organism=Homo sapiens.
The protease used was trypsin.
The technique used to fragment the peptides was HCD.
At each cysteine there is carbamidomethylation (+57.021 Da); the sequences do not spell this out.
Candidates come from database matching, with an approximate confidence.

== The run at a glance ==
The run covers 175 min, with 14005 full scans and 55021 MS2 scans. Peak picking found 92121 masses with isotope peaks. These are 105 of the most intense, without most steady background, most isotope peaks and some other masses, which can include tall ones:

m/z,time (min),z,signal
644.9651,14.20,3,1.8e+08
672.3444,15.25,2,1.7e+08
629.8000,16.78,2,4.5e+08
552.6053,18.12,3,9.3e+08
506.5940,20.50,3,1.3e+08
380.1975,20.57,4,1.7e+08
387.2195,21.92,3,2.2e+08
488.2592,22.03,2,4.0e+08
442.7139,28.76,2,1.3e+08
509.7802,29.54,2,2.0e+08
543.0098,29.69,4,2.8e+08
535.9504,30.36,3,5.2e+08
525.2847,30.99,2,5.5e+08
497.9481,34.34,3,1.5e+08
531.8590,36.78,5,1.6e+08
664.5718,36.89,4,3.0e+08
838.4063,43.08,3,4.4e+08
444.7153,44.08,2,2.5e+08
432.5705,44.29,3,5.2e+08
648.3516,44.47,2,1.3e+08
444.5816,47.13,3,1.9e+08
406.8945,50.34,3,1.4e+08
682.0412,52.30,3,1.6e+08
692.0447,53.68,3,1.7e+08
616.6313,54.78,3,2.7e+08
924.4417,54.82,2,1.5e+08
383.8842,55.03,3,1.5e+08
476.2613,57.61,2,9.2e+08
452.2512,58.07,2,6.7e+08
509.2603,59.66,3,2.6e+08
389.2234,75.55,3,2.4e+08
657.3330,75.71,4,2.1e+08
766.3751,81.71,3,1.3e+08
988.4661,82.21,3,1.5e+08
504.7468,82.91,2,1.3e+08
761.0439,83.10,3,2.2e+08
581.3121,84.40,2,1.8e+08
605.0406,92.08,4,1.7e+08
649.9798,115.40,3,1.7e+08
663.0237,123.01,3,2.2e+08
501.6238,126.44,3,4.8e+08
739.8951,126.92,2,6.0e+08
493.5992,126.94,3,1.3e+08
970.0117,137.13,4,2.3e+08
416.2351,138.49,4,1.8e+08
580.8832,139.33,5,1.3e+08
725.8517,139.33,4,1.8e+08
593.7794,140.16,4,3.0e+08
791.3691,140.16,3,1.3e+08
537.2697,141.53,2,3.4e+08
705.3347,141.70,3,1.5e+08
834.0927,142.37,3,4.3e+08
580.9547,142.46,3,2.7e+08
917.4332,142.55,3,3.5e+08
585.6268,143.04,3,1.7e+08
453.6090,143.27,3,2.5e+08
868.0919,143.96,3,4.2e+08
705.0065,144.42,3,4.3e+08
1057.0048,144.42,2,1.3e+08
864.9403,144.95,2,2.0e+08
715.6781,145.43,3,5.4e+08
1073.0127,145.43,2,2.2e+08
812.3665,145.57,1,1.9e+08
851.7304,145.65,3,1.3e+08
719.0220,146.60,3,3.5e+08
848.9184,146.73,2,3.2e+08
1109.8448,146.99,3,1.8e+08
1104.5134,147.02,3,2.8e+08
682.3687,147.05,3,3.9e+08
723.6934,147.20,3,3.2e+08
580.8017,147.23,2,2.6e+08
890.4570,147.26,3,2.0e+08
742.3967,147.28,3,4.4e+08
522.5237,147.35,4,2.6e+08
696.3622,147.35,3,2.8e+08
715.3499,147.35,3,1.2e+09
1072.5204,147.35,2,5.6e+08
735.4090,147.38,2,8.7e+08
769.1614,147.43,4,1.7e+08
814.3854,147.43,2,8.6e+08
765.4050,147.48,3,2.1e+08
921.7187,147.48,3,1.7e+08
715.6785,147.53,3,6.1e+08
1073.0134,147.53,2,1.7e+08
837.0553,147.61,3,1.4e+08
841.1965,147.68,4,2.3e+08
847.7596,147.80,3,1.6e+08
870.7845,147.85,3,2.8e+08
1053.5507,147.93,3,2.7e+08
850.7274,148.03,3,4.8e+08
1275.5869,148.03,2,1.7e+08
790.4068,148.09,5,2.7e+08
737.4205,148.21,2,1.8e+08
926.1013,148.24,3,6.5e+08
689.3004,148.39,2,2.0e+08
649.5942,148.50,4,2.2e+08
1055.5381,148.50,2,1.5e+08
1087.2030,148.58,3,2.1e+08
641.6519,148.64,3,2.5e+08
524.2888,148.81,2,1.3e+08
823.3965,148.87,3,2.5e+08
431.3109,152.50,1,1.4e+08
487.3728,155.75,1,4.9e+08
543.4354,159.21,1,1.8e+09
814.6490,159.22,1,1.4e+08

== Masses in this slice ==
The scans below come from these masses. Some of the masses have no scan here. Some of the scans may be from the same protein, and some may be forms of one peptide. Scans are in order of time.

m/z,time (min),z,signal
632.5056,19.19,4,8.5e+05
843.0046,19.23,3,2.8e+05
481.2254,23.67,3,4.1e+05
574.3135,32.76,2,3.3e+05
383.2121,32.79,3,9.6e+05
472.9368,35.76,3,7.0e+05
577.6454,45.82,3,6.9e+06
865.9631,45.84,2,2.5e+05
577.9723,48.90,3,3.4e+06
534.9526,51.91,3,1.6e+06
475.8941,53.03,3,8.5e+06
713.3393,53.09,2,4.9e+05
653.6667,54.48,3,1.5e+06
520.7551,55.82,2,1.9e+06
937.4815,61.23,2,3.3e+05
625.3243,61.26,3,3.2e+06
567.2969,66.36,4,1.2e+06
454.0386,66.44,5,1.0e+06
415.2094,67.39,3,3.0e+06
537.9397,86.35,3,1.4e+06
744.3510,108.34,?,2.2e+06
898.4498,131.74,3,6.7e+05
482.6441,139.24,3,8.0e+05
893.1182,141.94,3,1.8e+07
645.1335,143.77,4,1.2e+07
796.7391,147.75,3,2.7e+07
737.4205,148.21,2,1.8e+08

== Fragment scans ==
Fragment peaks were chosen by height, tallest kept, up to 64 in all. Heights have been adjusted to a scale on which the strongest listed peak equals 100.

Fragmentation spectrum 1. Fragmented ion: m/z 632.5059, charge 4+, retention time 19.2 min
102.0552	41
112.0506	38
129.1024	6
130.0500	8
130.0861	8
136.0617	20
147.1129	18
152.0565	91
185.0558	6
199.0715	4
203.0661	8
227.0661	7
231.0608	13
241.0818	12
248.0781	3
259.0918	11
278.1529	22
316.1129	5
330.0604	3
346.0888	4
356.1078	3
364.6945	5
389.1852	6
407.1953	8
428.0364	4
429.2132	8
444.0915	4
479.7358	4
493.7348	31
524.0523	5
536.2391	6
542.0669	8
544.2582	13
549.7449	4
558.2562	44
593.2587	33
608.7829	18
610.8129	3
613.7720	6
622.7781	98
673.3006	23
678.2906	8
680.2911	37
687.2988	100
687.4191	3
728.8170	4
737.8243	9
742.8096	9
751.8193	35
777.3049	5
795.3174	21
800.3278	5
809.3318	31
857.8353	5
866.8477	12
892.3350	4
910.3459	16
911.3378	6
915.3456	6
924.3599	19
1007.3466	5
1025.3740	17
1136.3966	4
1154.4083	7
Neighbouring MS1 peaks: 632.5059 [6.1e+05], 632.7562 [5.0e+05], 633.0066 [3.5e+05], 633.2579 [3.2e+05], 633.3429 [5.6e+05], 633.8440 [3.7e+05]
First choice: ASRRGAEEEEEEEDDDSGEEMK, 0.99
What each peak is: [(102.0552, "imm(E)"), (129.1024, "y(1)-H2O"), (130.0861, "y(1)-NH3"), (147.1129, "y(1)"), (185.0558, "internal DS-H2O"), (203.0661, "internal DS"), (231.0608, "internal DD"), (241.0818, "internal EE-H2O"), (259.0918, "internal EE"), (278.1529, "y(2)"), (316.1129, "internal GEE"), (346.0888, "internal DDD"), (364.6945, "b(7)²⁺"), (389.1852, "y(3)-H2O"), (407.1953, "y(3)"), (429.2132, "b(8)²⁺"), (493.7348, "b(9)²⁺"), (536.2391, "y(4)"), (549.7449, "b(10)-NH3²⁺"), (558.2562, "b(10)²⁺"), (593.2587, "y(5)"), (613.7720, "b(11)-H2O²⁺"), (622.7781, "b(11)²⁺"), (678.2906, "b(12)-H2O²⁺"), (680.2911, "y(6)"), (687.2988, "b(12)²⁺"), (742.8096, "b(13)-H2O²⁺"), (751.8193, "b(13)²⁺"), (777.3049, "y(7)-H2O"), (795.3174, "y(7)"), (800.3278, "b(14)-H2O²⁺"), (809.3318, "b(14)²⁺"), (857.8353, "b(15)-H2O²⁺"), (866.8477, "b(15)²⁺"), (892.3350, "y(8)-H2O"), (910.3459, "y(8)"), (924.3599, "b(16)²⁺"), (1025.3740, "y(9)"), (1136.3966, "y(10)-H2O"), (1154.4083, "y(10)")]

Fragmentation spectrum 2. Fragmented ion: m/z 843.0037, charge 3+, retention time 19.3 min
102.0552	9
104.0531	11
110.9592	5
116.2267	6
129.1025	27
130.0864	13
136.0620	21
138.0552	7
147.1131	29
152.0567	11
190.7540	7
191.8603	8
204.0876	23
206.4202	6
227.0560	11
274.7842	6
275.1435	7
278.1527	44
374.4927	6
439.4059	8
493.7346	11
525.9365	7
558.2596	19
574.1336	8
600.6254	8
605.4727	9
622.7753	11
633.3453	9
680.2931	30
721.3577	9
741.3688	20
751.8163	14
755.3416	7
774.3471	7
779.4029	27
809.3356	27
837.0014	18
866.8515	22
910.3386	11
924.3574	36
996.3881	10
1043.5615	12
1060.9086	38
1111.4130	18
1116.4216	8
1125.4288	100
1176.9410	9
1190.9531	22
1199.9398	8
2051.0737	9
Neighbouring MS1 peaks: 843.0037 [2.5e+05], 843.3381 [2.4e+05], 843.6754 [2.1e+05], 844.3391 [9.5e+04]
Same neutral mass as scan 1, in a different charge state and at about the same time. Recurring here: that scan's b(13)²⁺, b(14)²⁺, b(15)²⁺, b(16)²⁺, y(1), y(2), y(6) and y(8).
First choice: ASRRGAEEEEEEEDDDSGEEMK, 0.99
What each peak is: [(102.0552, "imm(E)"), (104.0531, "imm(M)"), (129.1025, "y(1)-H2O"), (130.0864, "y(1)-NH3"), (147.1131, "y(1)"), (278.1527, "y(2)"), (493.7346, "b(9)²⁺"), (558.2596, "b(10)²⁺"), (622.7753, "b(11)²⁺"), (680.2931, "y(6)"), (751.8163, "b(13)²⁺"), (809.3356, "b(14)²⁺"), (837.0014, "parent-H2O³⁺"), (866.8515, "b(15)²⁺"), (910.3386, "y(8)"), (924.3574, "b(16)²⁺"), (996.3881, "b(18)²⁺"), (1060.9086, "b(19)²⁺"), (1116.4216, "b(20)-H2O²⁺"), (1125.4288, "b(20)²⁺"), (1190.9531, "b(21)²⁺")]

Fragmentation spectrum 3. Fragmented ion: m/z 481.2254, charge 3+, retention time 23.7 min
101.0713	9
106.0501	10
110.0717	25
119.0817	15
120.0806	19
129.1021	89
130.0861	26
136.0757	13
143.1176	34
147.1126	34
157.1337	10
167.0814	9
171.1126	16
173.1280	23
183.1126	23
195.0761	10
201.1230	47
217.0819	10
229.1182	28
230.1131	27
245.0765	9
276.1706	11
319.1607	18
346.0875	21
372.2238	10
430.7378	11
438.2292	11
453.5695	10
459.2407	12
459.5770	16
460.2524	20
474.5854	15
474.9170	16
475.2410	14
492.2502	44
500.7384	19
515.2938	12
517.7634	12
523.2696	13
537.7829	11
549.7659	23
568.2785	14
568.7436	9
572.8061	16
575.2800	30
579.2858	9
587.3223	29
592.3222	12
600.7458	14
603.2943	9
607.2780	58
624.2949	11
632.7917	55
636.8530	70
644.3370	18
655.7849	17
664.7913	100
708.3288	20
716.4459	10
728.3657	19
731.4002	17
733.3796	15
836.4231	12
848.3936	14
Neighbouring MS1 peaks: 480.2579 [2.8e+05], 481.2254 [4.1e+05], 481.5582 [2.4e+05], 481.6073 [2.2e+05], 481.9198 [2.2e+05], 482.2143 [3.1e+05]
First choice: LDDDFKEM[+15.9949]ERK, 0.99
What each peak is: [(120.0806, "imm(F)"), (129.1021, "y(1)-H2O"), (130.0861, "y(1)-NH3"), (147.1126, "y(1)"), (201.1230, "a(2)"), (229.1182, "b(2)"), (346.0875, "internal DDD"), (460.2524, "y(7)-CH4SO²⁺"), (492.2502, "y(7)²⁺"), (515.2938, "y(4)-CH4SO"), (517.7634, "y(8)-CH4SO²⁺"), (549.7659, "y(8)²⁺"), (575.2800, "y(9)-CH4SO²⁺"), (579.2858, "y(4)"), (607.2780, "y(9)²⁺"), (632.7917, "y(10)-CH4SO²⁺"), (644.3370, "y(5)-CH4SO"), (655.7849, "y(10)-H2O²⁺"), (664.7913, "y(10)²⁺"), (708.3288, "y(5)"), (836.4231, "y(6)")]

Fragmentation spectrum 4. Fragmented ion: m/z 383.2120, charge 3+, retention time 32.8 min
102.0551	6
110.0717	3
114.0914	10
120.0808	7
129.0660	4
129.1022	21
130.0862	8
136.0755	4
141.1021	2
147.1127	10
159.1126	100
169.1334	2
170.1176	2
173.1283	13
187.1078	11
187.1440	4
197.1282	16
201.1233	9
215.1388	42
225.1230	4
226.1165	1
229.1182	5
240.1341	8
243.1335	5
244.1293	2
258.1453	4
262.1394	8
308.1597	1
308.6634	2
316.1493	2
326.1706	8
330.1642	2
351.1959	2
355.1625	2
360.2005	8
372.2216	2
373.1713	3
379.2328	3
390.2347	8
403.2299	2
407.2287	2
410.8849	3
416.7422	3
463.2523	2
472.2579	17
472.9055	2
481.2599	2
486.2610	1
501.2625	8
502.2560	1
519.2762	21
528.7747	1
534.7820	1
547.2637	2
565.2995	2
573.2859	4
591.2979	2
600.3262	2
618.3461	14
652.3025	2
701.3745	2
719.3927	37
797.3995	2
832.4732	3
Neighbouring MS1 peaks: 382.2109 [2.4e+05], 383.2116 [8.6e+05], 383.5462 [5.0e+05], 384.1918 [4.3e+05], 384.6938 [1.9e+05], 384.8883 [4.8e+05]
First choice: SVEITVEKDK, 0.99
What each peak is: [(102.0551, "imm(E)"), (129.1022, "y(1)-H2O"), (130.0862, "y(1)-NH3"), (147.1127, "y(1)"), (159.1126, "a(2)"), (173.1283, "internal TV-CO"), (187.1078, "b(2)"), (187.1440, "internal IT-CO"), (197.1282, "internal IT-H2O"), (201.1233, "internal TV"), (215.1388, "internal IT"), (225.1230, "internal EI-H2O"), (229.1182, "internal VE"), (240.1341, "internal EK-H2O"), (243.1335, "internal EI"), (244.1293, "y(2)-H2O"), (258.1453, "internal EK"), (262.1394, "y(2)"), (316.1493, "b(3)"), (330.1642, "internal TVE"), (351.1959, "y(6)-H2O²⁺"), (355.1625, "internal EKD-H2O"), (360.2005, "y(6)²⁺"), (372.2216, "y(3)-H2O"), (373.1713, "internal EKD"), (390.2347, "y(3)"), (416.7422, "y(7)²⁺"), (472.2579, "y(8)-H2O²⁺"), (481.2599, "y(8)²⁺"), (501.2625, "b(9)²⁺"), (502.2560, "y(4)-NH3"), (519.2762, "y(4)"), (618.3461, "y(5)"), (719.3927, "y(6)"), (832.4732, "y(7)")]

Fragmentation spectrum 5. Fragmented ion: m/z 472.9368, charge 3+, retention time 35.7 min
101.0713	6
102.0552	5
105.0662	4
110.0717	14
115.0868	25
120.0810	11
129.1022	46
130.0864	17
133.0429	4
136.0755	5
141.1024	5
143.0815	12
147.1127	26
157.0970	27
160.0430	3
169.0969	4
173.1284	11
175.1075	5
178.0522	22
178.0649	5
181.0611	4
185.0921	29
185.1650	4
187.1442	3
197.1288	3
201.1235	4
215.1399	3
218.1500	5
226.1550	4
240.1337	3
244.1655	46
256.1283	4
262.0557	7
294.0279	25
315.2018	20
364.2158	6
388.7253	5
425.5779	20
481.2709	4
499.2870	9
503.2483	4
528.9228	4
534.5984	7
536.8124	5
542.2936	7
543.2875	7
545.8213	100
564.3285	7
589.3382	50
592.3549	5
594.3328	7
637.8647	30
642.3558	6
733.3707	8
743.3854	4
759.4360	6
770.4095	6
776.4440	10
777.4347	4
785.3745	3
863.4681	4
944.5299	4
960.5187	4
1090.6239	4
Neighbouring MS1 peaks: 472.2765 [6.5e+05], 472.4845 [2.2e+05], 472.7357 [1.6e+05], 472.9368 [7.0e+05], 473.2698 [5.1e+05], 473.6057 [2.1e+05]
First choice: AAPSPVRAPAPSPAK, 0.99
What each peak is: [(115.0868, "a(2)"), (129.1022, "y(1)-H2O"), (130.0864, "y(1)-NH3"), (141.1024, "internal AP-CO"), (143.0815, "b(2)"), (147.1127, "y(1)"), (157.0970, "internal PS-CO"), (169.0969, "internal AP"), (185.0921, "internal PS"), (197.1288, "internal PV"), (201.1235, "y(2)-NH3"), (218.1500, "y(2)"), (240.1337, "b(3)"), (256.1283, "internal APS"), (315.2018, "y(3)"), (425.5779, "y(13)³⁺"), (499.2870, "y(5)"), (536.8124, "y(11)-H2O²⁺"), (543.2875, "b(12)-NH3²⁺"), (545.8213, "y(11)²⁺"), (589.3382, "y(12)²⁺"), (592.3549, "internal PVRAPA"), (637.8647, "y(13)²⁺")]

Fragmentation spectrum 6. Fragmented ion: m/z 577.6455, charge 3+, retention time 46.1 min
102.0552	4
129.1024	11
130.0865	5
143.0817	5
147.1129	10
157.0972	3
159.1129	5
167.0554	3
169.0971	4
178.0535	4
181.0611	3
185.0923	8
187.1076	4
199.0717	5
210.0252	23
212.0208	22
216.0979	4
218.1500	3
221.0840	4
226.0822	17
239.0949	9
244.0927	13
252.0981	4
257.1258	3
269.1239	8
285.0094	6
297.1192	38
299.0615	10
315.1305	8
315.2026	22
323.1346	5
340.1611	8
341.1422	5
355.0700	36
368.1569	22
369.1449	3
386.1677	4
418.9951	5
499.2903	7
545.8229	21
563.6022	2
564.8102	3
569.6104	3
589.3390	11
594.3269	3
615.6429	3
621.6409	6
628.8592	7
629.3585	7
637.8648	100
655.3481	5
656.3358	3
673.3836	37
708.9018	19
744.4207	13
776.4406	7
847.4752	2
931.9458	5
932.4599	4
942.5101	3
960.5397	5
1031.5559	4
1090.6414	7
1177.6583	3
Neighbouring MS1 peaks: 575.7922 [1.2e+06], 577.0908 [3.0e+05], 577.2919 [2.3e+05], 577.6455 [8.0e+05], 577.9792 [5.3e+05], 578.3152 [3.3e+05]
Compared with scan 5, the neutral mass is about 314.13 Da heavier. Recurring here: that scan's y(1), y(2), y(3), y(5), y(11)²⁺, y(12)²⁺ and y(13)²⁺.
First choice: ENAAAPSPVRAPAPSPAK, 0.99
What each peak is: [(102.0552, "a(1)"), (129.1024, "y(1)-H2O"), (130.0865, "y(1)-NH3"), (143.0817, "internal AA"), (147.1129, "y(1)"), (157.0972, "internal PS-CO"), (169.0971, "internal AP"), (185.0923, "internal PS"), (216.0979, "a(2)"), (218.1500, "y(2)"), (226.0822, "b(2)-H2O"), (244.0927, "b(2)"), (257.1258, "internal NAA"), (297.1192, "b(3)-H2O"), (315.1305, "b(3)"), (315.2026, "y(3)"), (368.1569, "b(4)-H2O"), (369.1449, "b(4)-NH3"), (386.1677, "b(4)"), (499.2903, "y(5)"), (545.8229, "y(11)²⁺"), (589.3390, "y(12)²⁺"), (628.8592, "y(13)-H2O²⁺"), (629.3585, "y(13)-H2O²⁺ isotope"), (637.8648, "y(13)²⁺"), (673.3836, "y(14)²⁺"), (708.9018, "y(15)²⁺"), (744.4207, "y(16)²⁺"), (1090.6414, "y(11)")]

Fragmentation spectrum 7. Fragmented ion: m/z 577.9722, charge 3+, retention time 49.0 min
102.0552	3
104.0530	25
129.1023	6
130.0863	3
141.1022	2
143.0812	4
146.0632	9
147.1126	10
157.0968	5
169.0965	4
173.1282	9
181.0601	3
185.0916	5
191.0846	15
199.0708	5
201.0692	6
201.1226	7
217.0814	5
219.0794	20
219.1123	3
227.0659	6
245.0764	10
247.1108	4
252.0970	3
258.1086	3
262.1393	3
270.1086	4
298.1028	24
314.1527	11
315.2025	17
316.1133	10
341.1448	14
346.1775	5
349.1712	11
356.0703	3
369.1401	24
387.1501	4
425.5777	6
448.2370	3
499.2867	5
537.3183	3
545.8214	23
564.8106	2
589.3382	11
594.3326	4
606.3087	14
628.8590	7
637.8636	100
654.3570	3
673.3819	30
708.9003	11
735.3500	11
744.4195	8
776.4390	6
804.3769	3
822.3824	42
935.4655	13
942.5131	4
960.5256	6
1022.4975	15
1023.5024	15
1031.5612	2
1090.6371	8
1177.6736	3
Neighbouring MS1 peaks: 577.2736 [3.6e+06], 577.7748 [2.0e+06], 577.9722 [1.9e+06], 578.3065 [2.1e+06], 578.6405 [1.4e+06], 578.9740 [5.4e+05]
Compared with scan 6, the neutral mass is about 0.98 Da heavier. Recurring here: that scan's y(5), y(11), y(11)²⁺, y(12)²⁺, y(13)²⁺, y(14)²⁺, y(15)²⁺ and y(16)²⁺. Moved by the same mass: scan 6's b(2) to 245.0764, b(3) to 316.1133, b(4) to 387.1501.
First choice: EN[+0.9840]AAAPSPVRAPAPSPAK, 0.95
What each peak is: [(102.0552, "a(1)"), (129.1023, "y(1)-H2O"), (130.0863, "y(1)-NH3"), (141.1022, "internal AP-CO"), (143.0812, "internal AA"), (147.1126, "y(1)"), (157.0968, "internal PS-CO"), (169.0965, "internal AP"), (185.0916, "internal PS"), (201.1226, "y(2)-NH3"), (217.0814, "a(2)"), (227.0659, "b(2)-H2O"), (245.0764, "b(2)"), (258.1086, "internal N[+0.9840]AA"), (298.1028, "b(3)-H2O"), (315.2025, "y(3)"), (316.1133, "b(3)"), (369.1401, "b(4)-H2O"), (387.1501, "b(4)"), (499.2867, "y(5)"), (545.8214, "y(11)²⁺"), (589.3382, "y(12)²⁺"), (628.8590, "y(13)-H2O²⁺"), (637.8636, "y(13)²⁺"), (673.3819, "y(14)²⁺"), (708.9003, "y(15)²⁺"), (744.4195, "y(16)²⁺"), (1090.6371, "y(11)"), (1177.6736, "y(12)")]

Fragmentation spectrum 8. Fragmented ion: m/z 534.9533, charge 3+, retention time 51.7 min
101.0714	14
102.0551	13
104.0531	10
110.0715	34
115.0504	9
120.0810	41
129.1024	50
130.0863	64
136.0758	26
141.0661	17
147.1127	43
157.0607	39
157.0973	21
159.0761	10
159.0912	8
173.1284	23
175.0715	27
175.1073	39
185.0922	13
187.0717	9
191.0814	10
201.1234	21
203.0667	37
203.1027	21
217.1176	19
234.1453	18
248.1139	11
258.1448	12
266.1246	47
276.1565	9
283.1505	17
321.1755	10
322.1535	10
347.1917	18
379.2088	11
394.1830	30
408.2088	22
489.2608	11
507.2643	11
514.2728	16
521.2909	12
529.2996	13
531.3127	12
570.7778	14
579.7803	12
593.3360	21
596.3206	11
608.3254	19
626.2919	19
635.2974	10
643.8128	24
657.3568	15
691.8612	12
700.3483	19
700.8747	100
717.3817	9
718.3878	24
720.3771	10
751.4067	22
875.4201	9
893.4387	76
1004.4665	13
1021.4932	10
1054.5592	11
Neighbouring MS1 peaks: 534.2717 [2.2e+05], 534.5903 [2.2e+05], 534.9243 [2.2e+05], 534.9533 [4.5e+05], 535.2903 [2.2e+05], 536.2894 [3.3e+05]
First choice: TTSQQERLQAIAEK, 0.99
What each peak is: [(101.0714, "imm(Q)"), (102.0551, "imm(E)"), (129.1024, "y(1)-H2O"), (130.0863, "y(1)-NH3"), (147.1127, "y(1)"), (175.1073, "a(2)"), (185.0922, "b(2)-H2O"), (203.1027, "b(2)"), (258.1448, "y(2)-H2O"), (276.1565, "y(2)"), (347.1917, "y(3)"), (529.2996, "y(9)²⁺"), (531.3127, "y(5)"), (593.3360, "y(10)²⁺"), (657.3568, "y(11)²⁺"), (691.8612, "y(12)-H2O²⁺"), (700.8747, "y(12)²⁺"), (751.4067, "y(13)²⁺")]

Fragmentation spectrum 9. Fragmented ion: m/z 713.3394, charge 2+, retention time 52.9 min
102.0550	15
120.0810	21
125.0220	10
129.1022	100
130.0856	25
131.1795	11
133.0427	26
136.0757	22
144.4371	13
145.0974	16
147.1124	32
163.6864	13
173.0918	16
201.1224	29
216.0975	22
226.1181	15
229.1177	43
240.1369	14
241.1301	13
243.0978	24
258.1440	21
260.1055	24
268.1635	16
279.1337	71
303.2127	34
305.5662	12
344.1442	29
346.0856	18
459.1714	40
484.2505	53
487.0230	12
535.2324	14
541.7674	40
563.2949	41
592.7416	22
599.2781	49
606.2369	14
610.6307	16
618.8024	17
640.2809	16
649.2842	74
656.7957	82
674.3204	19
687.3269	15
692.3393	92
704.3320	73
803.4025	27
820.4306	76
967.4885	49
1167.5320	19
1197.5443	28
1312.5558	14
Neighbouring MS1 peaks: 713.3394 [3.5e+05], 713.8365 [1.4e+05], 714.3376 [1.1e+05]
Relative to scan 3, the neutral mass is about 15.99 Da lighter. Shared peaks include scan 3's b(2) and y(1). Moved by the same mass, divided by the ion's charge: that scan's y(4) to 563.2949, y(5) to 692.3393, y(6) to 820.4306, y(7)²⁺ to 484.2505, y(8)²⁺ to 541.7674.
First choice: LDDDFKEMERK, 0.99
What each peak is: [(102.0550, "imm(E)"), (120.0810, "imm(F)"), (129.1022, "y(1)-H2O"), (130.0856, "y(1)-NH3"), (147.1124, "y(1)"), (201.1224, "a(2)"), (229.1177, "b(2)"), (258.1440, "internal KE"), (303.2127, "y(2)"), (344.1442, "b(3)"), (346.0856, "internal DDD"), (459.1714, "b(4)"), (484.2505, "y(7)²⁺"), (541.7674, "y(8)²⁺"), (563.2949, "y(4)"), (599.2781, "y(9)²⁺"), (606.2369, "b(5)"), (640.2809, "b(10)²⁺"), (656.7957, "y(10)²⁺"), (674.3204, "y(5)-H2O"), (692.3393, "y(5)"), (704.3320, "parent-H2O²⁺"), (803.4025, "y(6)-NH3"), (820.4306, "y(6)"), (967.4885, "y(7)"), (1197.5443, "y(9)")]

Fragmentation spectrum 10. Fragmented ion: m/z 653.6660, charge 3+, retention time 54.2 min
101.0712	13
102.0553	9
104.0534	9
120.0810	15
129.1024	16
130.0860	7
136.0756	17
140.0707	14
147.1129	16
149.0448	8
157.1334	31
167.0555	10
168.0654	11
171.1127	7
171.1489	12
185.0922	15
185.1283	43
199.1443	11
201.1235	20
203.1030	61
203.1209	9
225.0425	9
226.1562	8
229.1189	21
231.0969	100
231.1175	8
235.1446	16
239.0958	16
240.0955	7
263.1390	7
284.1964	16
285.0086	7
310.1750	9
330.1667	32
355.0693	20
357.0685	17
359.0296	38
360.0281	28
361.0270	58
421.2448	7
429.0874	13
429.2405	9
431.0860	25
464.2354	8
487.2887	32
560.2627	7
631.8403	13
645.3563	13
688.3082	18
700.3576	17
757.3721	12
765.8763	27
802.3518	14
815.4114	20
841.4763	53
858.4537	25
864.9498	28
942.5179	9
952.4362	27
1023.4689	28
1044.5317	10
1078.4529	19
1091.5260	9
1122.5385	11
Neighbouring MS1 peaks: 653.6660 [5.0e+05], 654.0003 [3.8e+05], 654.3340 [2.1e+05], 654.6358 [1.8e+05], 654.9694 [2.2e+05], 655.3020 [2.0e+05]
First choice: TEVVMNSQQTPVGTPKDK, 0.99
What each peak is: [(101.0712, "imm(Q)"), (102.0553, "imm(E)"), (104.0534, "imm(M)"), (129.1024, "y(1)-H2O"), (130.0860, "y(1)-NH3"), (147.1129, "y(1)"), (203.1030, "a(2)"), (231.0969, "b(2)"), (235.1446, "y(4)-H2O²⁺"), (330.1667, "b(3)"), (421.2448, "y(8)²⁺"), (429.2405, "b(4)"), (487.2887, "y(4)"), (645.3563, "y(6)"), (700.3576, "y(13)²⁺"), (757.3721, "y(14)-NH3²⁺"), (765.8763, "y(14)²⁺"), (815.4114, "y(15)²⁺"), (841.4763, "y(8)"), (864.9498, "y(16)²⁺"), (942.5179, "y(9)")]
Likely co-fragmented peptide: AIVAGDQNVEYK, 2+, precursor 653.84. Ions: b(2) 185.1283, b(3) 284.1964, y(2) 310.1750, y(8) 952.4362, y(9) 1023.4689, y(10) 1122.5385

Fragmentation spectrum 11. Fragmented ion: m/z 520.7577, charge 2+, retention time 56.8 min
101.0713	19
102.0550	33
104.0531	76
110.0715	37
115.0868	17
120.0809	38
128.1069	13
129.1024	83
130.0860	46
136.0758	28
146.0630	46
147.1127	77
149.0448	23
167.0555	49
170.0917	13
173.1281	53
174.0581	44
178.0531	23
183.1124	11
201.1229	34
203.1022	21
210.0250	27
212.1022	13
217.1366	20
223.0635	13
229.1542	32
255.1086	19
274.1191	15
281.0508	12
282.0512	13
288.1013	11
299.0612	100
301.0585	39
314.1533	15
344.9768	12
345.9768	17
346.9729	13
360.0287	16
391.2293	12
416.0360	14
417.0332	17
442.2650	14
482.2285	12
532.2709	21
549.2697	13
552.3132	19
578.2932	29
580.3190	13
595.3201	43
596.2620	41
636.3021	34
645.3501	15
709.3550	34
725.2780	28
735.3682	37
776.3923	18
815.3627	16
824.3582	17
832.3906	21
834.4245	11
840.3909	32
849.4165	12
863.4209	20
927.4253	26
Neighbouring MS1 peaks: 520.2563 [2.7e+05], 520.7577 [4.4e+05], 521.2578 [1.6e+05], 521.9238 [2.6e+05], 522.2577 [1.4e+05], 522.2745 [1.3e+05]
First choice: LSMINTM[+15.9949]SK, 0.99
What each peak is: [(104.0531, "imm(M)"), (129.1024, "y(1)-H2O"), (130.0860, "y(1)-NH3"), (147.1127, "y(1)"), (173.1281, "a(2)"), (183.1124, "b(2)-H2O"), (201.1229, "b(2)"), (314.1533, "b(3)-H2O"), (482.2285, "y(4)"), (532.2709, "y(5)-CH4SO"), (596.2620, "y(5)"), (709.3550, "y(6)"), (776.3923, "y(7)-CH4SO"), (840.3909, "y(7)"), (927.4253, "y(8)")]

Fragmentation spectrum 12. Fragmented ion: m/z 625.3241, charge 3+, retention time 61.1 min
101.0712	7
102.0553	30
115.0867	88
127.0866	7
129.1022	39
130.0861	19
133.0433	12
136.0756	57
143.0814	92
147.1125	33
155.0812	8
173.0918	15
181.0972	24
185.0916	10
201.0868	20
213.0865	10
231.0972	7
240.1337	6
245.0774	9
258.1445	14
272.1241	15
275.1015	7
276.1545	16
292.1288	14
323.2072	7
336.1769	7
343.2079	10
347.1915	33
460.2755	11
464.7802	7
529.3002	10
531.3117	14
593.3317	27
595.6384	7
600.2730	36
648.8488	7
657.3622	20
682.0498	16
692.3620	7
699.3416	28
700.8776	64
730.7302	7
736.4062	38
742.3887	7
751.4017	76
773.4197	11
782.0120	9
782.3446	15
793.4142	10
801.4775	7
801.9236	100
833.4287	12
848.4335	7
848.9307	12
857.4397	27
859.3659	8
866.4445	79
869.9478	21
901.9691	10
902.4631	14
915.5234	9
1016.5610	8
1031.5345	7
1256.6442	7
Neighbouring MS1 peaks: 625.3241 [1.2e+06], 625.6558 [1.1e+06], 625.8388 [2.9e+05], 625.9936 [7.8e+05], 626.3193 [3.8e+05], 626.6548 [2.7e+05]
Compared with scan 8, the neutral mass is about 271.11 Da heavier. The peaks in common include scan 8's y(2), y(3), y(5), y(9)²⁺, y(10)²⁺, y(11)²⁺, y(12)²⁺ and y(13)²⁺.
First choice: AAETTSQQERLQAIAEK, 0.99
What each peak is: [(101.0712, "imm(Q)"), (102.0553, "imm(E)"), (115.0867, "a(2)"), (129.1022, "y(1)-H2O"), (130.0861, "y(1)-NH3"), (143.0814, "b(2)"), (147.1125, "y(1)"), (173.0918, "internal AE-CO"), (201.0868, "internal AE"), (213.0865, "internal ET-H2O"), (231.0972, "internal ET"), (258.1445, "y(2)-H2O"), (272.1241, "b(3)"), (276.1545, "y(2)"), (347.1915, "y(3)"), (460.2755, "y(4)"), (464.7802, "y(8)²⁺"), (529.3002, "y(9)²⁺"), (531.3117, "y(5)"), (593.3317, "y(10)²⁺"), (648.8488, "y(11)-NH3²⁺"), (657.3622, "y(11)²⁺"), (692.3620, "y(12)-NH3²⁺"), (699.3416, "b(13)-NH3²⁺"), (700.8776, "y(12)²⁺"), (742.3887, "y(13)-H2O²⁺"), (751.4017, "y(13)²⁺"), (793.4142, "y(14)-NH3²⁺"), (801.9236, "y(14)²⁺"), (857.4397, "y(15)-H2O²⁺"), (866.4445, "y(15)²⁺"), (901.9691, "y(16)²⁺"), (902.4631, "y(16)²⁺ isotope")]

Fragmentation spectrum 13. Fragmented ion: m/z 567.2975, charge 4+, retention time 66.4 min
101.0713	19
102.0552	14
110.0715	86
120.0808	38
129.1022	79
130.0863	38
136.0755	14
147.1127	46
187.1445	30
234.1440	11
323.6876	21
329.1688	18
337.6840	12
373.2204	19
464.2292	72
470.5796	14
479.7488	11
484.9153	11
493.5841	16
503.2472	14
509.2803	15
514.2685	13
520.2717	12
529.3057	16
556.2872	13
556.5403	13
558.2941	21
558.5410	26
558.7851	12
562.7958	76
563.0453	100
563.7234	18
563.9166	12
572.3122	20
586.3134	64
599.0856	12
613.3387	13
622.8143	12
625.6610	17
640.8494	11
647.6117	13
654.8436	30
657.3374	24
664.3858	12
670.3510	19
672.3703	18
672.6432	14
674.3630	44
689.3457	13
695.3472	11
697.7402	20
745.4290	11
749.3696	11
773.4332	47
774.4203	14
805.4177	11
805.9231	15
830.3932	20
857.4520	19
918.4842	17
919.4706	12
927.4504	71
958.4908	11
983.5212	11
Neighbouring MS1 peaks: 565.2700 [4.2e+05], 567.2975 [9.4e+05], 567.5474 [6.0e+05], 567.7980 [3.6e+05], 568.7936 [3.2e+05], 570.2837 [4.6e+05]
First choice: TRSLPDRTPFHTSLHQGTSK, 0.90
What each peak is: [(101.0713, "imm(Q)"), (110.0715, "imm(H)"), (120.0808, "imm(F)"), (129.1022, "y(1)-H2O"), (130.0863, "y(1)-NH3"), (147.1127, "y(1)"), (234.1440, "y(2)"), (329.1688, "y(6)²⁺"), (470.5796, "b(12)³⁺"), (479.7488, "y(9)²⁺"), (503.2472, "y(5)-NH3"), (520.2717, "y(5)"), (562.7958, "parent-H2O⁴⁺"), (563.0453, "parent-NH3⁴⁺"), (586.3134, "b(10)²⁺"), (625.6610, "b(16)³⁺"), (654.8436, "b(11)²⁺"), (657.3374, "y(6)"), (670.3510, "b(6)"), (805.4177, "b(14)²⁺"), (805.9231, "b(14)²⁺ isotope"), (857.4520, "y(8)"), (958.4908, "y(9)")]

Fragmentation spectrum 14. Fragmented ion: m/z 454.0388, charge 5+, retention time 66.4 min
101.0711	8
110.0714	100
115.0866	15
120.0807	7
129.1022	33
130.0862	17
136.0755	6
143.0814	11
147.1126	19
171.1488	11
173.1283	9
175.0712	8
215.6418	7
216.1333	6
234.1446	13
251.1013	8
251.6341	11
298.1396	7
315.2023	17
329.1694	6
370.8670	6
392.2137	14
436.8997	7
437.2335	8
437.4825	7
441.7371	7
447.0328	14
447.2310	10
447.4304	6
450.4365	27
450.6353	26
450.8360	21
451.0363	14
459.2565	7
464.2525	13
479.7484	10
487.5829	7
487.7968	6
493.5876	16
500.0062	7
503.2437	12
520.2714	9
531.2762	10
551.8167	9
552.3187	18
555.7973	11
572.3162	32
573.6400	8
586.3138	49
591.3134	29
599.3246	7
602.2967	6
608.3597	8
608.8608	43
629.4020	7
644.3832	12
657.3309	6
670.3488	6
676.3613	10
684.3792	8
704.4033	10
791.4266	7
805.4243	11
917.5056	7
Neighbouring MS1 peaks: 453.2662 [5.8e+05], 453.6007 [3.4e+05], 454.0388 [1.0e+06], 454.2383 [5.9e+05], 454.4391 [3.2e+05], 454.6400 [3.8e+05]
Same neutral mass as scan 13, at another charge and at about the same time. Shared peaks include scan 13's b(10)²⁺, b(14)²⁺, y(1), y(2), y(5), y(6), y(6)²⁺ and y(9)²⁺.
First choice: TRSLPDRTPFHTSLHQGTSK, 0.90
What each peak is: [(101.0711, "imm(Q)"), (110.0714, "imm(H)"), (120.0807, "imm(F)"), (129.1022, "y(1)-H2O"), (130.0862, "y(1)-NH3"), (147.1126, "y(1)"), (216.1333, "y(2)-H2O"), (234.1446, "y(2)"), (251.6341, "y(5)-H2O²⁺"), (329.1694, "y(6)²⁺"), (392.2137, "y(4)"), (436.8997, "b(11)³⁺"), (437.2335, "b(11)³⁺ isotope"), (447.2310, "y(12)³⁺"), (450.4365, "parent-H2O⁵⁺"), (450.6353, "parent-NH3⁵⁺"), (450.8360, "parent-NH3⁵⁺ isotope"), (451.0363, "parent-NH3⁵⁺ 2nd isotope"), (464.2525, "b(8)²⁺"), (479.7484, "y(9)²⁺"), (503.2437, "y(5)-NH3"), (520.2714, "y(5)"), (586.3138, "b(10)²⁺"), (657.3309, "y(6)"), (670.3488, "b(6)"), (805.4243, "b(14)²⁺")]

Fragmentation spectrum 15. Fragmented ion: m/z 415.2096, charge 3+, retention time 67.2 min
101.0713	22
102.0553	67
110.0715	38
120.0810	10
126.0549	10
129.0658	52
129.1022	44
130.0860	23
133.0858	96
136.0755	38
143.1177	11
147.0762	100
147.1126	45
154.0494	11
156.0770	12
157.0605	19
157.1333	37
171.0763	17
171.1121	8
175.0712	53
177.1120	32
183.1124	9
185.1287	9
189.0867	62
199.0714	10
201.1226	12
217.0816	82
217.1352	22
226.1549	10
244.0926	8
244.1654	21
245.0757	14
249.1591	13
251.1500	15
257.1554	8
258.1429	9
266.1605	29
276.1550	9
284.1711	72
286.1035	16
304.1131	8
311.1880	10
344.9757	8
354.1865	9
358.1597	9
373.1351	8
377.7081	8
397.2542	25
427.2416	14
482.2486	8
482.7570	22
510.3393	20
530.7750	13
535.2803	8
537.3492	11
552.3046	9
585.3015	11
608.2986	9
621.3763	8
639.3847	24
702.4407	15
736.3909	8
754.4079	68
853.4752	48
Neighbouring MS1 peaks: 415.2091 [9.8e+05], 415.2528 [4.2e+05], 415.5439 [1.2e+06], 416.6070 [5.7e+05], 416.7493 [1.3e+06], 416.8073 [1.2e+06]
First choice: SSSEVDELIHK, 0.99
What each peak is: [(102.0553, "imm(E)"), (110.0715, "imm(H)"), (129.1022, "y(1)-H2O"), (130.0860, "y(1)-NH3"), (147.0762, "a(2)"), (147.1126, "y(1)"), (157.0605, "b(2)-H2O"), (175.0712, "b(2)"), (189.0867, "internal SE-CO"), (199.0714, "internal SE-H2O"), (217.0816, "internal SE"), (244.0926, "b(3)-H2O"), (245.0757, "internal DE"), (251.1500, "internal IH"), (266.1605, "y(2)-H2O"), (284.1711, "y(2)"), (286.1035, "internal SSE-H2O"), (304.1131, "internal SSE"), (311.1880, "y(5)-H2O²⁺"), (358.1597, "internal DEL"), (373.1351, "b(4)-H2O"), (377.7081, "y(6)²⁺"), (397.2542, "y(3)"), (427.2416, "y(7)²⁺"), (482.7570, "y(8)-H2O²⁺"), (510.3393, "y(4)"), (535.2803, "y(9)²⁺"), (621.3763, "y(5)-H2O"), (639.3847, "y(5)"), (736.3909, "y(6)-H2O"), (754.4079, "y(6)"), (853.4752, "y(7)")]

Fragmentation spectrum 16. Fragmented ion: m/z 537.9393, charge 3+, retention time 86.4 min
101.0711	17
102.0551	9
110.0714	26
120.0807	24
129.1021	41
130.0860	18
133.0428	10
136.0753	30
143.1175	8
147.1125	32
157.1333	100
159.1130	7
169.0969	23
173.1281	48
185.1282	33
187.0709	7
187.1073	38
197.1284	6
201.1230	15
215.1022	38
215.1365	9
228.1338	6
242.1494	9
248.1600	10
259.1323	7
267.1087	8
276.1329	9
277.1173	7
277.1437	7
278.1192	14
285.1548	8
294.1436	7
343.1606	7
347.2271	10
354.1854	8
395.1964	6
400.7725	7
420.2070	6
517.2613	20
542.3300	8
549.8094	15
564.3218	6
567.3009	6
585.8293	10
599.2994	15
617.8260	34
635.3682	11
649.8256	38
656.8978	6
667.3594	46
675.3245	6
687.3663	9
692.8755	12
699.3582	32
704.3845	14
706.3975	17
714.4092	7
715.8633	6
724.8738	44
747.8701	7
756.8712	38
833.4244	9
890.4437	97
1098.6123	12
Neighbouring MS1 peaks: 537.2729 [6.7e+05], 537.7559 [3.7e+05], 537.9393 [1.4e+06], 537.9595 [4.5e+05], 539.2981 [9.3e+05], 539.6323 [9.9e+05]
First choice: VDVTSRAVM[+15.9949]EIM[+15.9949]TK, 0.99
What each peak is: [(102.0551, "imm(E)"), (129.1021, "y(1)-H2O"), (130.0860, "y(1)-NH3"), (147.1125, "y(1)"), (187.1073, "a(2)"), (215.1022, "b(2)"), (248.1600, "y(2)"), (395.1964, "y(3)"), (567.3009, "y(10)-CH4SO²⁺"), (599.2994, "y(10)²⁺"), (617.8260, "y(11)-CH4SO²⁺"), (649.8256, "y(11)²⁺"), (667.3594, "y(12)-CH4SO²⁺"), (699.3582, "y(12)²⁺"), (724.8738, "y(13)-CH4SO²⁺"), (747.8701, "y(13)-H2O²⁺"), (756.8712, "y(13)²⁺")]

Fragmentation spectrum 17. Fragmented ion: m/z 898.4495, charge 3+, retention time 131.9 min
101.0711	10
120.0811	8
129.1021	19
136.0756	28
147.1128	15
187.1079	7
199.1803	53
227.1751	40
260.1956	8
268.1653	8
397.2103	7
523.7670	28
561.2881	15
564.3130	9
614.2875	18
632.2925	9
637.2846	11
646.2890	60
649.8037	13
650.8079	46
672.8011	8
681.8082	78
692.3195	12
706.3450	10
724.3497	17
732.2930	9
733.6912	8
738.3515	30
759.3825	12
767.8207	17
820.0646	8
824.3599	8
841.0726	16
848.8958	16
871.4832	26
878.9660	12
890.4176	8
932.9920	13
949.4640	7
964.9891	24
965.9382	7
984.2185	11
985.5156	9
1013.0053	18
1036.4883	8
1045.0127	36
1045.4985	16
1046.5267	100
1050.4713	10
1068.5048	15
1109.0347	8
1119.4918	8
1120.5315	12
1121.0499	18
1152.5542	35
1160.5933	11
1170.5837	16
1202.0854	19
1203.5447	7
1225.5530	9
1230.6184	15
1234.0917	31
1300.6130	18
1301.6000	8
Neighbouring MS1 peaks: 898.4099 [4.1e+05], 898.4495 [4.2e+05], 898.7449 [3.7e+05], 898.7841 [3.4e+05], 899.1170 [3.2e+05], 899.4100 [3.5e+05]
First choice: ILYSQCGDVM[+15.9949]RALGQNPTNAEVLK, 0.90
What each peak is: [(101.0711, "imm(Q)"), (129.1021, "y(1)-H2O"), (136.0756, "imm(Y)"), (147.1128, "y(1)"), (199.1803, "a(2)"), (227.1751, "b(2)"), (260.1956, "y(2)"), (871.4832, "y(8)"), (878.9660, "y(16)²⁺"), (932.9920, "y(18)-CH4SO²⁺"), (964.9891, "y(18)²⁺"), (985.5156, "y(9)"), (1013.0053, "y(19)-CH4SO²⁺"), (1036.4883, "b(9)"), (1045.0127, "y(19)²⁺"), (1109.0347, "y(20)²⁺"), (1152.5542, "y(21)²⁺"), (1202.0854, "y(22)-CH4SO²⁺"), (1225.5530, "y(22)-NH3²⁺"), (1234.0917, "y(22)²⁺")]

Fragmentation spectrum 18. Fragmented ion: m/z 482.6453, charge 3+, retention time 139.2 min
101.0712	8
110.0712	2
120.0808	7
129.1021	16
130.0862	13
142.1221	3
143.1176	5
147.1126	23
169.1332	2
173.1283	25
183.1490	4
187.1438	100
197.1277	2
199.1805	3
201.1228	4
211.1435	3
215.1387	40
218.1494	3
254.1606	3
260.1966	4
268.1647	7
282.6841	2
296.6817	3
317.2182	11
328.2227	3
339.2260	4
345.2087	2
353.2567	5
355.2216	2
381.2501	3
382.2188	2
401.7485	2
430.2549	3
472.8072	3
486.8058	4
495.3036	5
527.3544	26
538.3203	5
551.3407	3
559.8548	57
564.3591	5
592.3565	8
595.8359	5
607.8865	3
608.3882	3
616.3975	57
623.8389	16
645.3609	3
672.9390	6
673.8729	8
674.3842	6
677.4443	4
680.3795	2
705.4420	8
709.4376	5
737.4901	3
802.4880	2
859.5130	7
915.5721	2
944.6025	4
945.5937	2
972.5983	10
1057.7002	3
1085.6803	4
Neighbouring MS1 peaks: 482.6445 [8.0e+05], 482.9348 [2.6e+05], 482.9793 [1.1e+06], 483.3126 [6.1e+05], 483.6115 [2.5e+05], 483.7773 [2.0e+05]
First choice: TLLPRQPLPLGIK, 0.99
What each peak is: [(101.0712, "imm(Q)"), (129.1021, "y(1)-H2O"), (130.0862, "y(1)-NH3"), (147.1126, "y(1)"), (183.1490, "internal LP-CO"), (187.1438, "a(2)"), (197.1277, "b(2)-H2O"), (211.1435, "internal LP"), (215.1387, "b(2)"), (254.1606, "internal PR"), (260.1966, "y(2)"), (268.1647, "internal PLG"), (317.2182, "y(3)"), (328.2227, "b(3)"), (355.2216, "b(6)²⁺"), (381.2501, "internal LPLG"), (382.2188, "internal PRQ"), (495.3036, "internal LPRQ"), (527.3544, "y(5)"), (551.3407, "y(10)-NH3²⁺"), (559.8548, "y(10)²⁺"), (592.3565, "internal PRQPL"), (607.8865, "y(11)-NH3²⁺"), (608.3882, "y(11)-NH3²⁺ isotope"), (616.3975, "y(11)²⁺"), (672.9390, "y(12)²⁺"), (709.4376, "b(6)"), (737.4901, "y(7)")]

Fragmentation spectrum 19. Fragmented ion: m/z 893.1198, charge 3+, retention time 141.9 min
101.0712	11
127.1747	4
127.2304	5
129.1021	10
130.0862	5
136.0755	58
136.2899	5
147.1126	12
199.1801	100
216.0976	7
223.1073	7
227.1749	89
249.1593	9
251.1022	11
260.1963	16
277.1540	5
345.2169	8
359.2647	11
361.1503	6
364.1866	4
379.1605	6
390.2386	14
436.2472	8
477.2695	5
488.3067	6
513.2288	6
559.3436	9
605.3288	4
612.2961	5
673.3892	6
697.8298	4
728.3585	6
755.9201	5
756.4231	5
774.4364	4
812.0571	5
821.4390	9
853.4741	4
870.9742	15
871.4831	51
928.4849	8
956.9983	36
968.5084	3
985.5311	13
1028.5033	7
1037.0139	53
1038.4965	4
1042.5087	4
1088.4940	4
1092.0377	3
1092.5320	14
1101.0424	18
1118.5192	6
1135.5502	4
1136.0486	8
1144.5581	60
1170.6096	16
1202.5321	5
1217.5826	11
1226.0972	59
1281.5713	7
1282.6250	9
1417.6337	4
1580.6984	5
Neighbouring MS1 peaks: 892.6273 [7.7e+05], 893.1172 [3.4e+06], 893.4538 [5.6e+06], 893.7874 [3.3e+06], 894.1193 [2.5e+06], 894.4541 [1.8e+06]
Against scan 17, this peptide measures about 15.99 Da lighter. Shared peaks include scan 17's b(2), y(1), y(2), y(8) and y(9). Shifted by that mass, divided by the ion's charge: scan 17's y(16)²⁺ to 870.9742, y(18)²⁺ to 956.9983, y(19)²⁺ to 1037.0139, y(20)²⁺ to 1101.0424, y(21)²⁺ to 1144.5581.
First choice: ILYSQCGDVMRALGQNPTNAEVLK, 0.99
What each peak is: [(101.0712, "imm(Q)"), (129.1021, "y(1)-H2O"), (130.0862, "y(1)-NH3"), (136.0755, "imm(Y)"), (147.1126, "y(1)"), (199.1801, "a(2)"), (216.0976, "internal SQ"), (223.1073, "internal YS-CO"), (227.1749, "b(2)"), (249.1593, "internal LY-CO"), (251.1022, "internal YS"), (260.1963, "y(2)"), (277.1540, "internal LY"), (359.2647, "y(3)"), (361.1503, "internal YSQ-H2O"), (364.1866, "internal LYS"), (379.1605, "internal YSQ"), (390.2386, "b(3)"), (436.2472, "y(8)²⁺"), (477.2695, "b(4)"), (488.3067, "y(4)"), (513.2288, "internal PTNAE"), (559.3436, "y(5)"), (605.3288, "b(5)"), (612.2961, "internal PTNAEV"), (673.3892, "y(6)"), (697.8298, "b(12)²⁺"), (755.9201, "y(14)²⁺"), (756.4231, "y(7)-H2O"), (774.4364, "y(7)"), (821.4390, "y(15)²⁺"), (853.4741, "y(8)-H2O"), (870.9742, "y(16)²⁺"), (871.4831, "y(8)"), (928.4849, "y(17)²⁺"), (956.9983, "y(18)²⁺"), (968.5084, "y(9)-NH3"), (985.5311, "y(9)"), (1028.5033, "y(19)-NH3²⁺"), (1037.0139, "y(19)²⁺"), (1092.0377, "y(20)-H2O²⁺"), (1092.5320, "y(20)-NH3²⁺"), (1101.0424, "y(20)²⁺"), (1135.5502, "y(21)-H2O²⁺"), (1136.0486, "y(21)-NH3²⁺"), (1144.5581, "y(21)²⁺"), (1170.6096, "y(11)"), (1217.5826, "y(22)-NH3²⁺"), (1226.0972, "y(22)²⁺"), (1282.6250, "y(23)²⁺")]

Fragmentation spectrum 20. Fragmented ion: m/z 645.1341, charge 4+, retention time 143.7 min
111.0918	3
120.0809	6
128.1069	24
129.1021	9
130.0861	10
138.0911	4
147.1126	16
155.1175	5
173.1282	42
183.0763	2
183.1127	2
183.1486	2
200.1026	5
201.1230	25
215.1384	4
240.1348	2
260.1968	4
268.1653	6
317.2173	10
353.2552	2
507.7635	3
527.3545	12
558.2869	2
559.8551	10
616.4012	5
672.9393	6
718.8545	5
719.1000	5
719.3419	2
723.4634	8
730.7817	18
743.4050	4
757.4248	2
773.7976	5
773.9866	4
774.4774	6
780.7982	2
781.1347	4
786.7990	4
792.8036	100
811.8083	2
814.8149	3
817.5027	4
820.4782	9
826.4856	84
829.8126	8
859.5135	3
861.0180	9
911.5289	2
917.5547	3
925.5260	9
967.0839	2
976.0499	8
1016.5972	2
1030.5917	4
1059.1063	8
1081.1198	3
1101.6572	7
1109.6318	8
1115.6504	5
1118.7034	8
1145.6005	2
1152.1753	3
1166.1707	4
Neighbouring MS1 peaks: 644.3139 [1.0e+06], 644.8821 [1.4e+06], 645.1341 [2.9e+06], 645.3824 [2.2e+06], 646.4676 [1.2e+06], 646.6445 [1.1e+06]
First choice: VTGETRVLSSTTLLPRQPLPLGIK selected as M+1, 0.99
What each peak is: [(129.1021, "y(1)-H2O"), (130.0861, "y(1)-NH3"), (147.1126, "y(1)"), (173.1282, "a(2)"), (183.1127, "b(2)-H2O"), (201.1230, "b(2)"), (215.1384, "internal TL"), (240.1348, "b(3)-H2O"), (260.1968, "y(2)"), (268.1653, "internal PLG"), (317.2173, "y(3)"), (527.3545, "y(5)"), (559.8551, "y(10)²⁺"), (616.4012, "y(11)²⁺"), (672.9393, "y(12)²⁺"), (723.4634, "y(13)²⁺"), (730.7817, "y(20)³⁺"), (743.4050, "b(7)"), (773.7976, "y(21)³⁺"), (773.9866, "y(14)²⁺"), (792.8036, "y(22)³⁺"), (817.5027, "y(15)²⁺"), (826.4856, "y(23)³⁺"), (859.5135, "parent³⁺"), (861.0180, "y(16)²⁺"), (917.5547, "y(17)²⁺"), (1118.7034, "y(10)")]

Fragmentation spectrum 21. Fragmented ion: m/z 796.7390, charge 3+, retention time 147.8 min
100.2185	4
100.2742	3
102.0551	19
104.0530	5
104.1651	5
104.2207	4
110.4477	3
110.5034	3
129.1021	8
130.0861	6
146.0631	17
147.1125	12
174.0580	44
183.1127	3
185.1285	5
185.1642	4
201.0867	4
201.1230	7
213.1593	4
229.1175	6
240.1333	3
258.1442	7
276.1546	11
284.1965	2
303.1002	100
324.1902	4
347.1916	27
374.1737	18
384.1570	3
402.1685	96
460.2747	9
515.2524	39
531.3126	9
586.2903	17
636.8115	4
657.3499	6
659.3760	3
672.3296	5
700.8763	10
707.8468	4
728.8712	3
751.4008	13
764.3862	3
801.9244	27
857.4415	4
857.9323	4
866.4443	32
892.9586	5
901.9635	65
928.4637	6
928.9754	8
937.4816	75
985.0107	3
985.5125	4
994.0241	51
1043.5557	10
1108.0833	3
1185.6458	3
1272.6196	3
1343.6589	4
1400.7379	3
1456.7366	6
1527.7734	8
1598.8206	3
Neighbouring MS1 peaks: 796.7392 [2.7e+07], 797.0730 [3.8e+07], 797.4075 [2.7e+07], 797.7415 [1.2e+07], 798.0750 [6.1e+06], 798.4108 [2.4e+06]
Relative to scan 12, the neutral mass is about 514.24 Da heavier. Shared peaks include scan 12's y(3), y(4), y(5), y(12)²⁺, y(13)²⁺, y(14)²⁺, y(15)²⁺ and y(16)²⁺.
First choice: [+42.0106]-MEVLAAETTSQQERLQAIAEK, 0.99
What each peak is: [(102.0551, "imm(E)"), (104.0530, "imm(M)"), (129.1021, "y(1)-H2O"), (130.0861, "y(1)-NH3"), (146.0631, "a(1)"), (147.1125, "y(1)"), (174.0580, "b(1)"), (185.1285, "internal LA"), (185.1642, "internal VL-CO"), (201.0867, "internal AE"), (201.1230, "internal EV-CO"), (213.1593, "internal VL"), (229.1175, "internal EV"), (258.1442, "y(2)-H2O"), (276.1546, "y(2)"), (284.1965, "internal VLA"), (303.1002, "b(2)"), (347.1916, "y(3)"), (374.1737, "a(3)"), (384.1570, "b(3)-H2O"), (402.1685, "b(3)"), (460.2747, "y(4)"), (515.2524, "b(4)"), (531.3126, "y(5)"), (586.2903, "b(5)"), (659.3760, "y(6)"), (700.8763, "y(12)²⁺"), (751.4008, "y(13)²⁺"), (801.9244, "y(14)²⁺"), (857.4415, "y(15)-H2O²⁺"), (857.9323, "y(15)-NH3²⁺"), (866.4443, "y(15)²⁺"), (892.9586, "y(16)-H2O²⁺"), (901.9635, "y(16)²⁺"), (928.9754, "y(17)-NH3²⁺"), (937.4816, "y(17)²⁺"), (985.0107, "y(18)-H2O²⁺"), (985.5125, "y(18)-NH3²⁺"), (994.0241, "y(18)²⁺"), (1043.5557, "y(19)²⁺"), (1108.0833, "y(20)²⁺"), (1185.6458, "y(10)"), (1400.7379, "y(12)")]

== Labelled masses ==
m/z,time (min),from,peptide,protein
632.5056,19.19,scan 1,ASRRGAEEEEEEEDDDSGEEMK,DMTN
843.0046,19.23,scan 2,ASRRGAEEEEEEEDDDSGEEMK,DMTN
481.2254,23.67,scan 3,LDDDFKEM[+15.9949]ERK,SH3GL2
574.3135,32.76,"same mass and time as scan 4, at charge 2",SVEITVEKDK,PALM
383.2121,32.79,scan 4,SVEITVEKDK,PALM
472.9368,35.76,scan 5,AAPSPVRAPAPSPAK,PALM
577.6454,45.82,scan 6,ENAAAPSPVRAPAPSPAK,PALM
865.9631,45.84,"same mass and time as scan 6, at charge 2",ENAAAPSPVRAPAPSPAK,PALM
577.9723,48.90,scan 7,EN[+0.9840]AAAPSPVRAPAPSPAK,PALM
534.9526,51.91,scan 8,TTSQQERLQAIAEK,PALM
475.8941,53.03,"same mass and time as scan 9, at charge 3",LDDDFKEMERK,SH3GL2
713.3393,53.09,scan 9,LDDDFKEMERK,SH3GL2
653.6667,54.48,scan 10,TEVVMNSQQTPVGTPKDK,PALM
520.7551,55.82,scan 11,LSMINTM[+15.9949]SK,SH3GL2
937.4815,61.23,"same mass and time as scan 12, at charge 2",AAETTSQQERLQAIAEK,PALM
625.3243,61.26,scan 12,AAETTSQQERLQAIAEK,PALM
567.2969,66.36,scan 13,TRSLPDRTPFHTSLHQGTSK,DMTN
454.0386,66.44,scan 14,TRSLPDRTPFHTSLHQGTSK,DMTN
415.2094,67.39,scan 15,SSSEVDELIHK,PALM
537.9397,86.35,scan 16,VDVTSRAVM[+15.9949]EIM[+15.9949]TK,SH3GL2
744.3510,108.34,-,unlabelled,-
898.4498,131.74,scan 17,ILYSQCGDVM[+15.9949]RALGQNPTNAEVLK,MYL6 (or a close relative)
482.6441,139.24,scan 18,TLLPRQPLPLGIK,PALM
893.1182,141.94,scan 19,ILYSQCGDVMRALGQNPTNAEVLK,MYL6 (or a close relative)
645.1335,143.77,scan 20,VTGETRVLSSTTLLPRQPLPLGIK selected as M+1,PALM
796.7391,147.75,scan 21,[+42.0106]-MEVLAAETTSQQERLQAIAEK,PALM
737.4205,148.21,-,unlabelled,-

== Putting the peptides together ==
- Scans 1, 2, 13 and 14: 2 peptides of Dematin (DMTN, Q08495). These scans cover residues 210-231 and 267-286 of its 405 residues.
- Scans 3, 9, 11 and 16: 3 peptides of Endophilin-A1 (SH3GL2, Q99962). These scans cover residues 29-53 and 68-76 of its 352 residues.
- Scans 4, 5, 6, 7, 8, 10, 12, 15, 18, 20 and 21: 10 peptides of Paralemmin-1 (PALM, O75781). These scans cover residues 1-21, 110-127, 132-149, 171-204 and 228-238 of its 387 residues.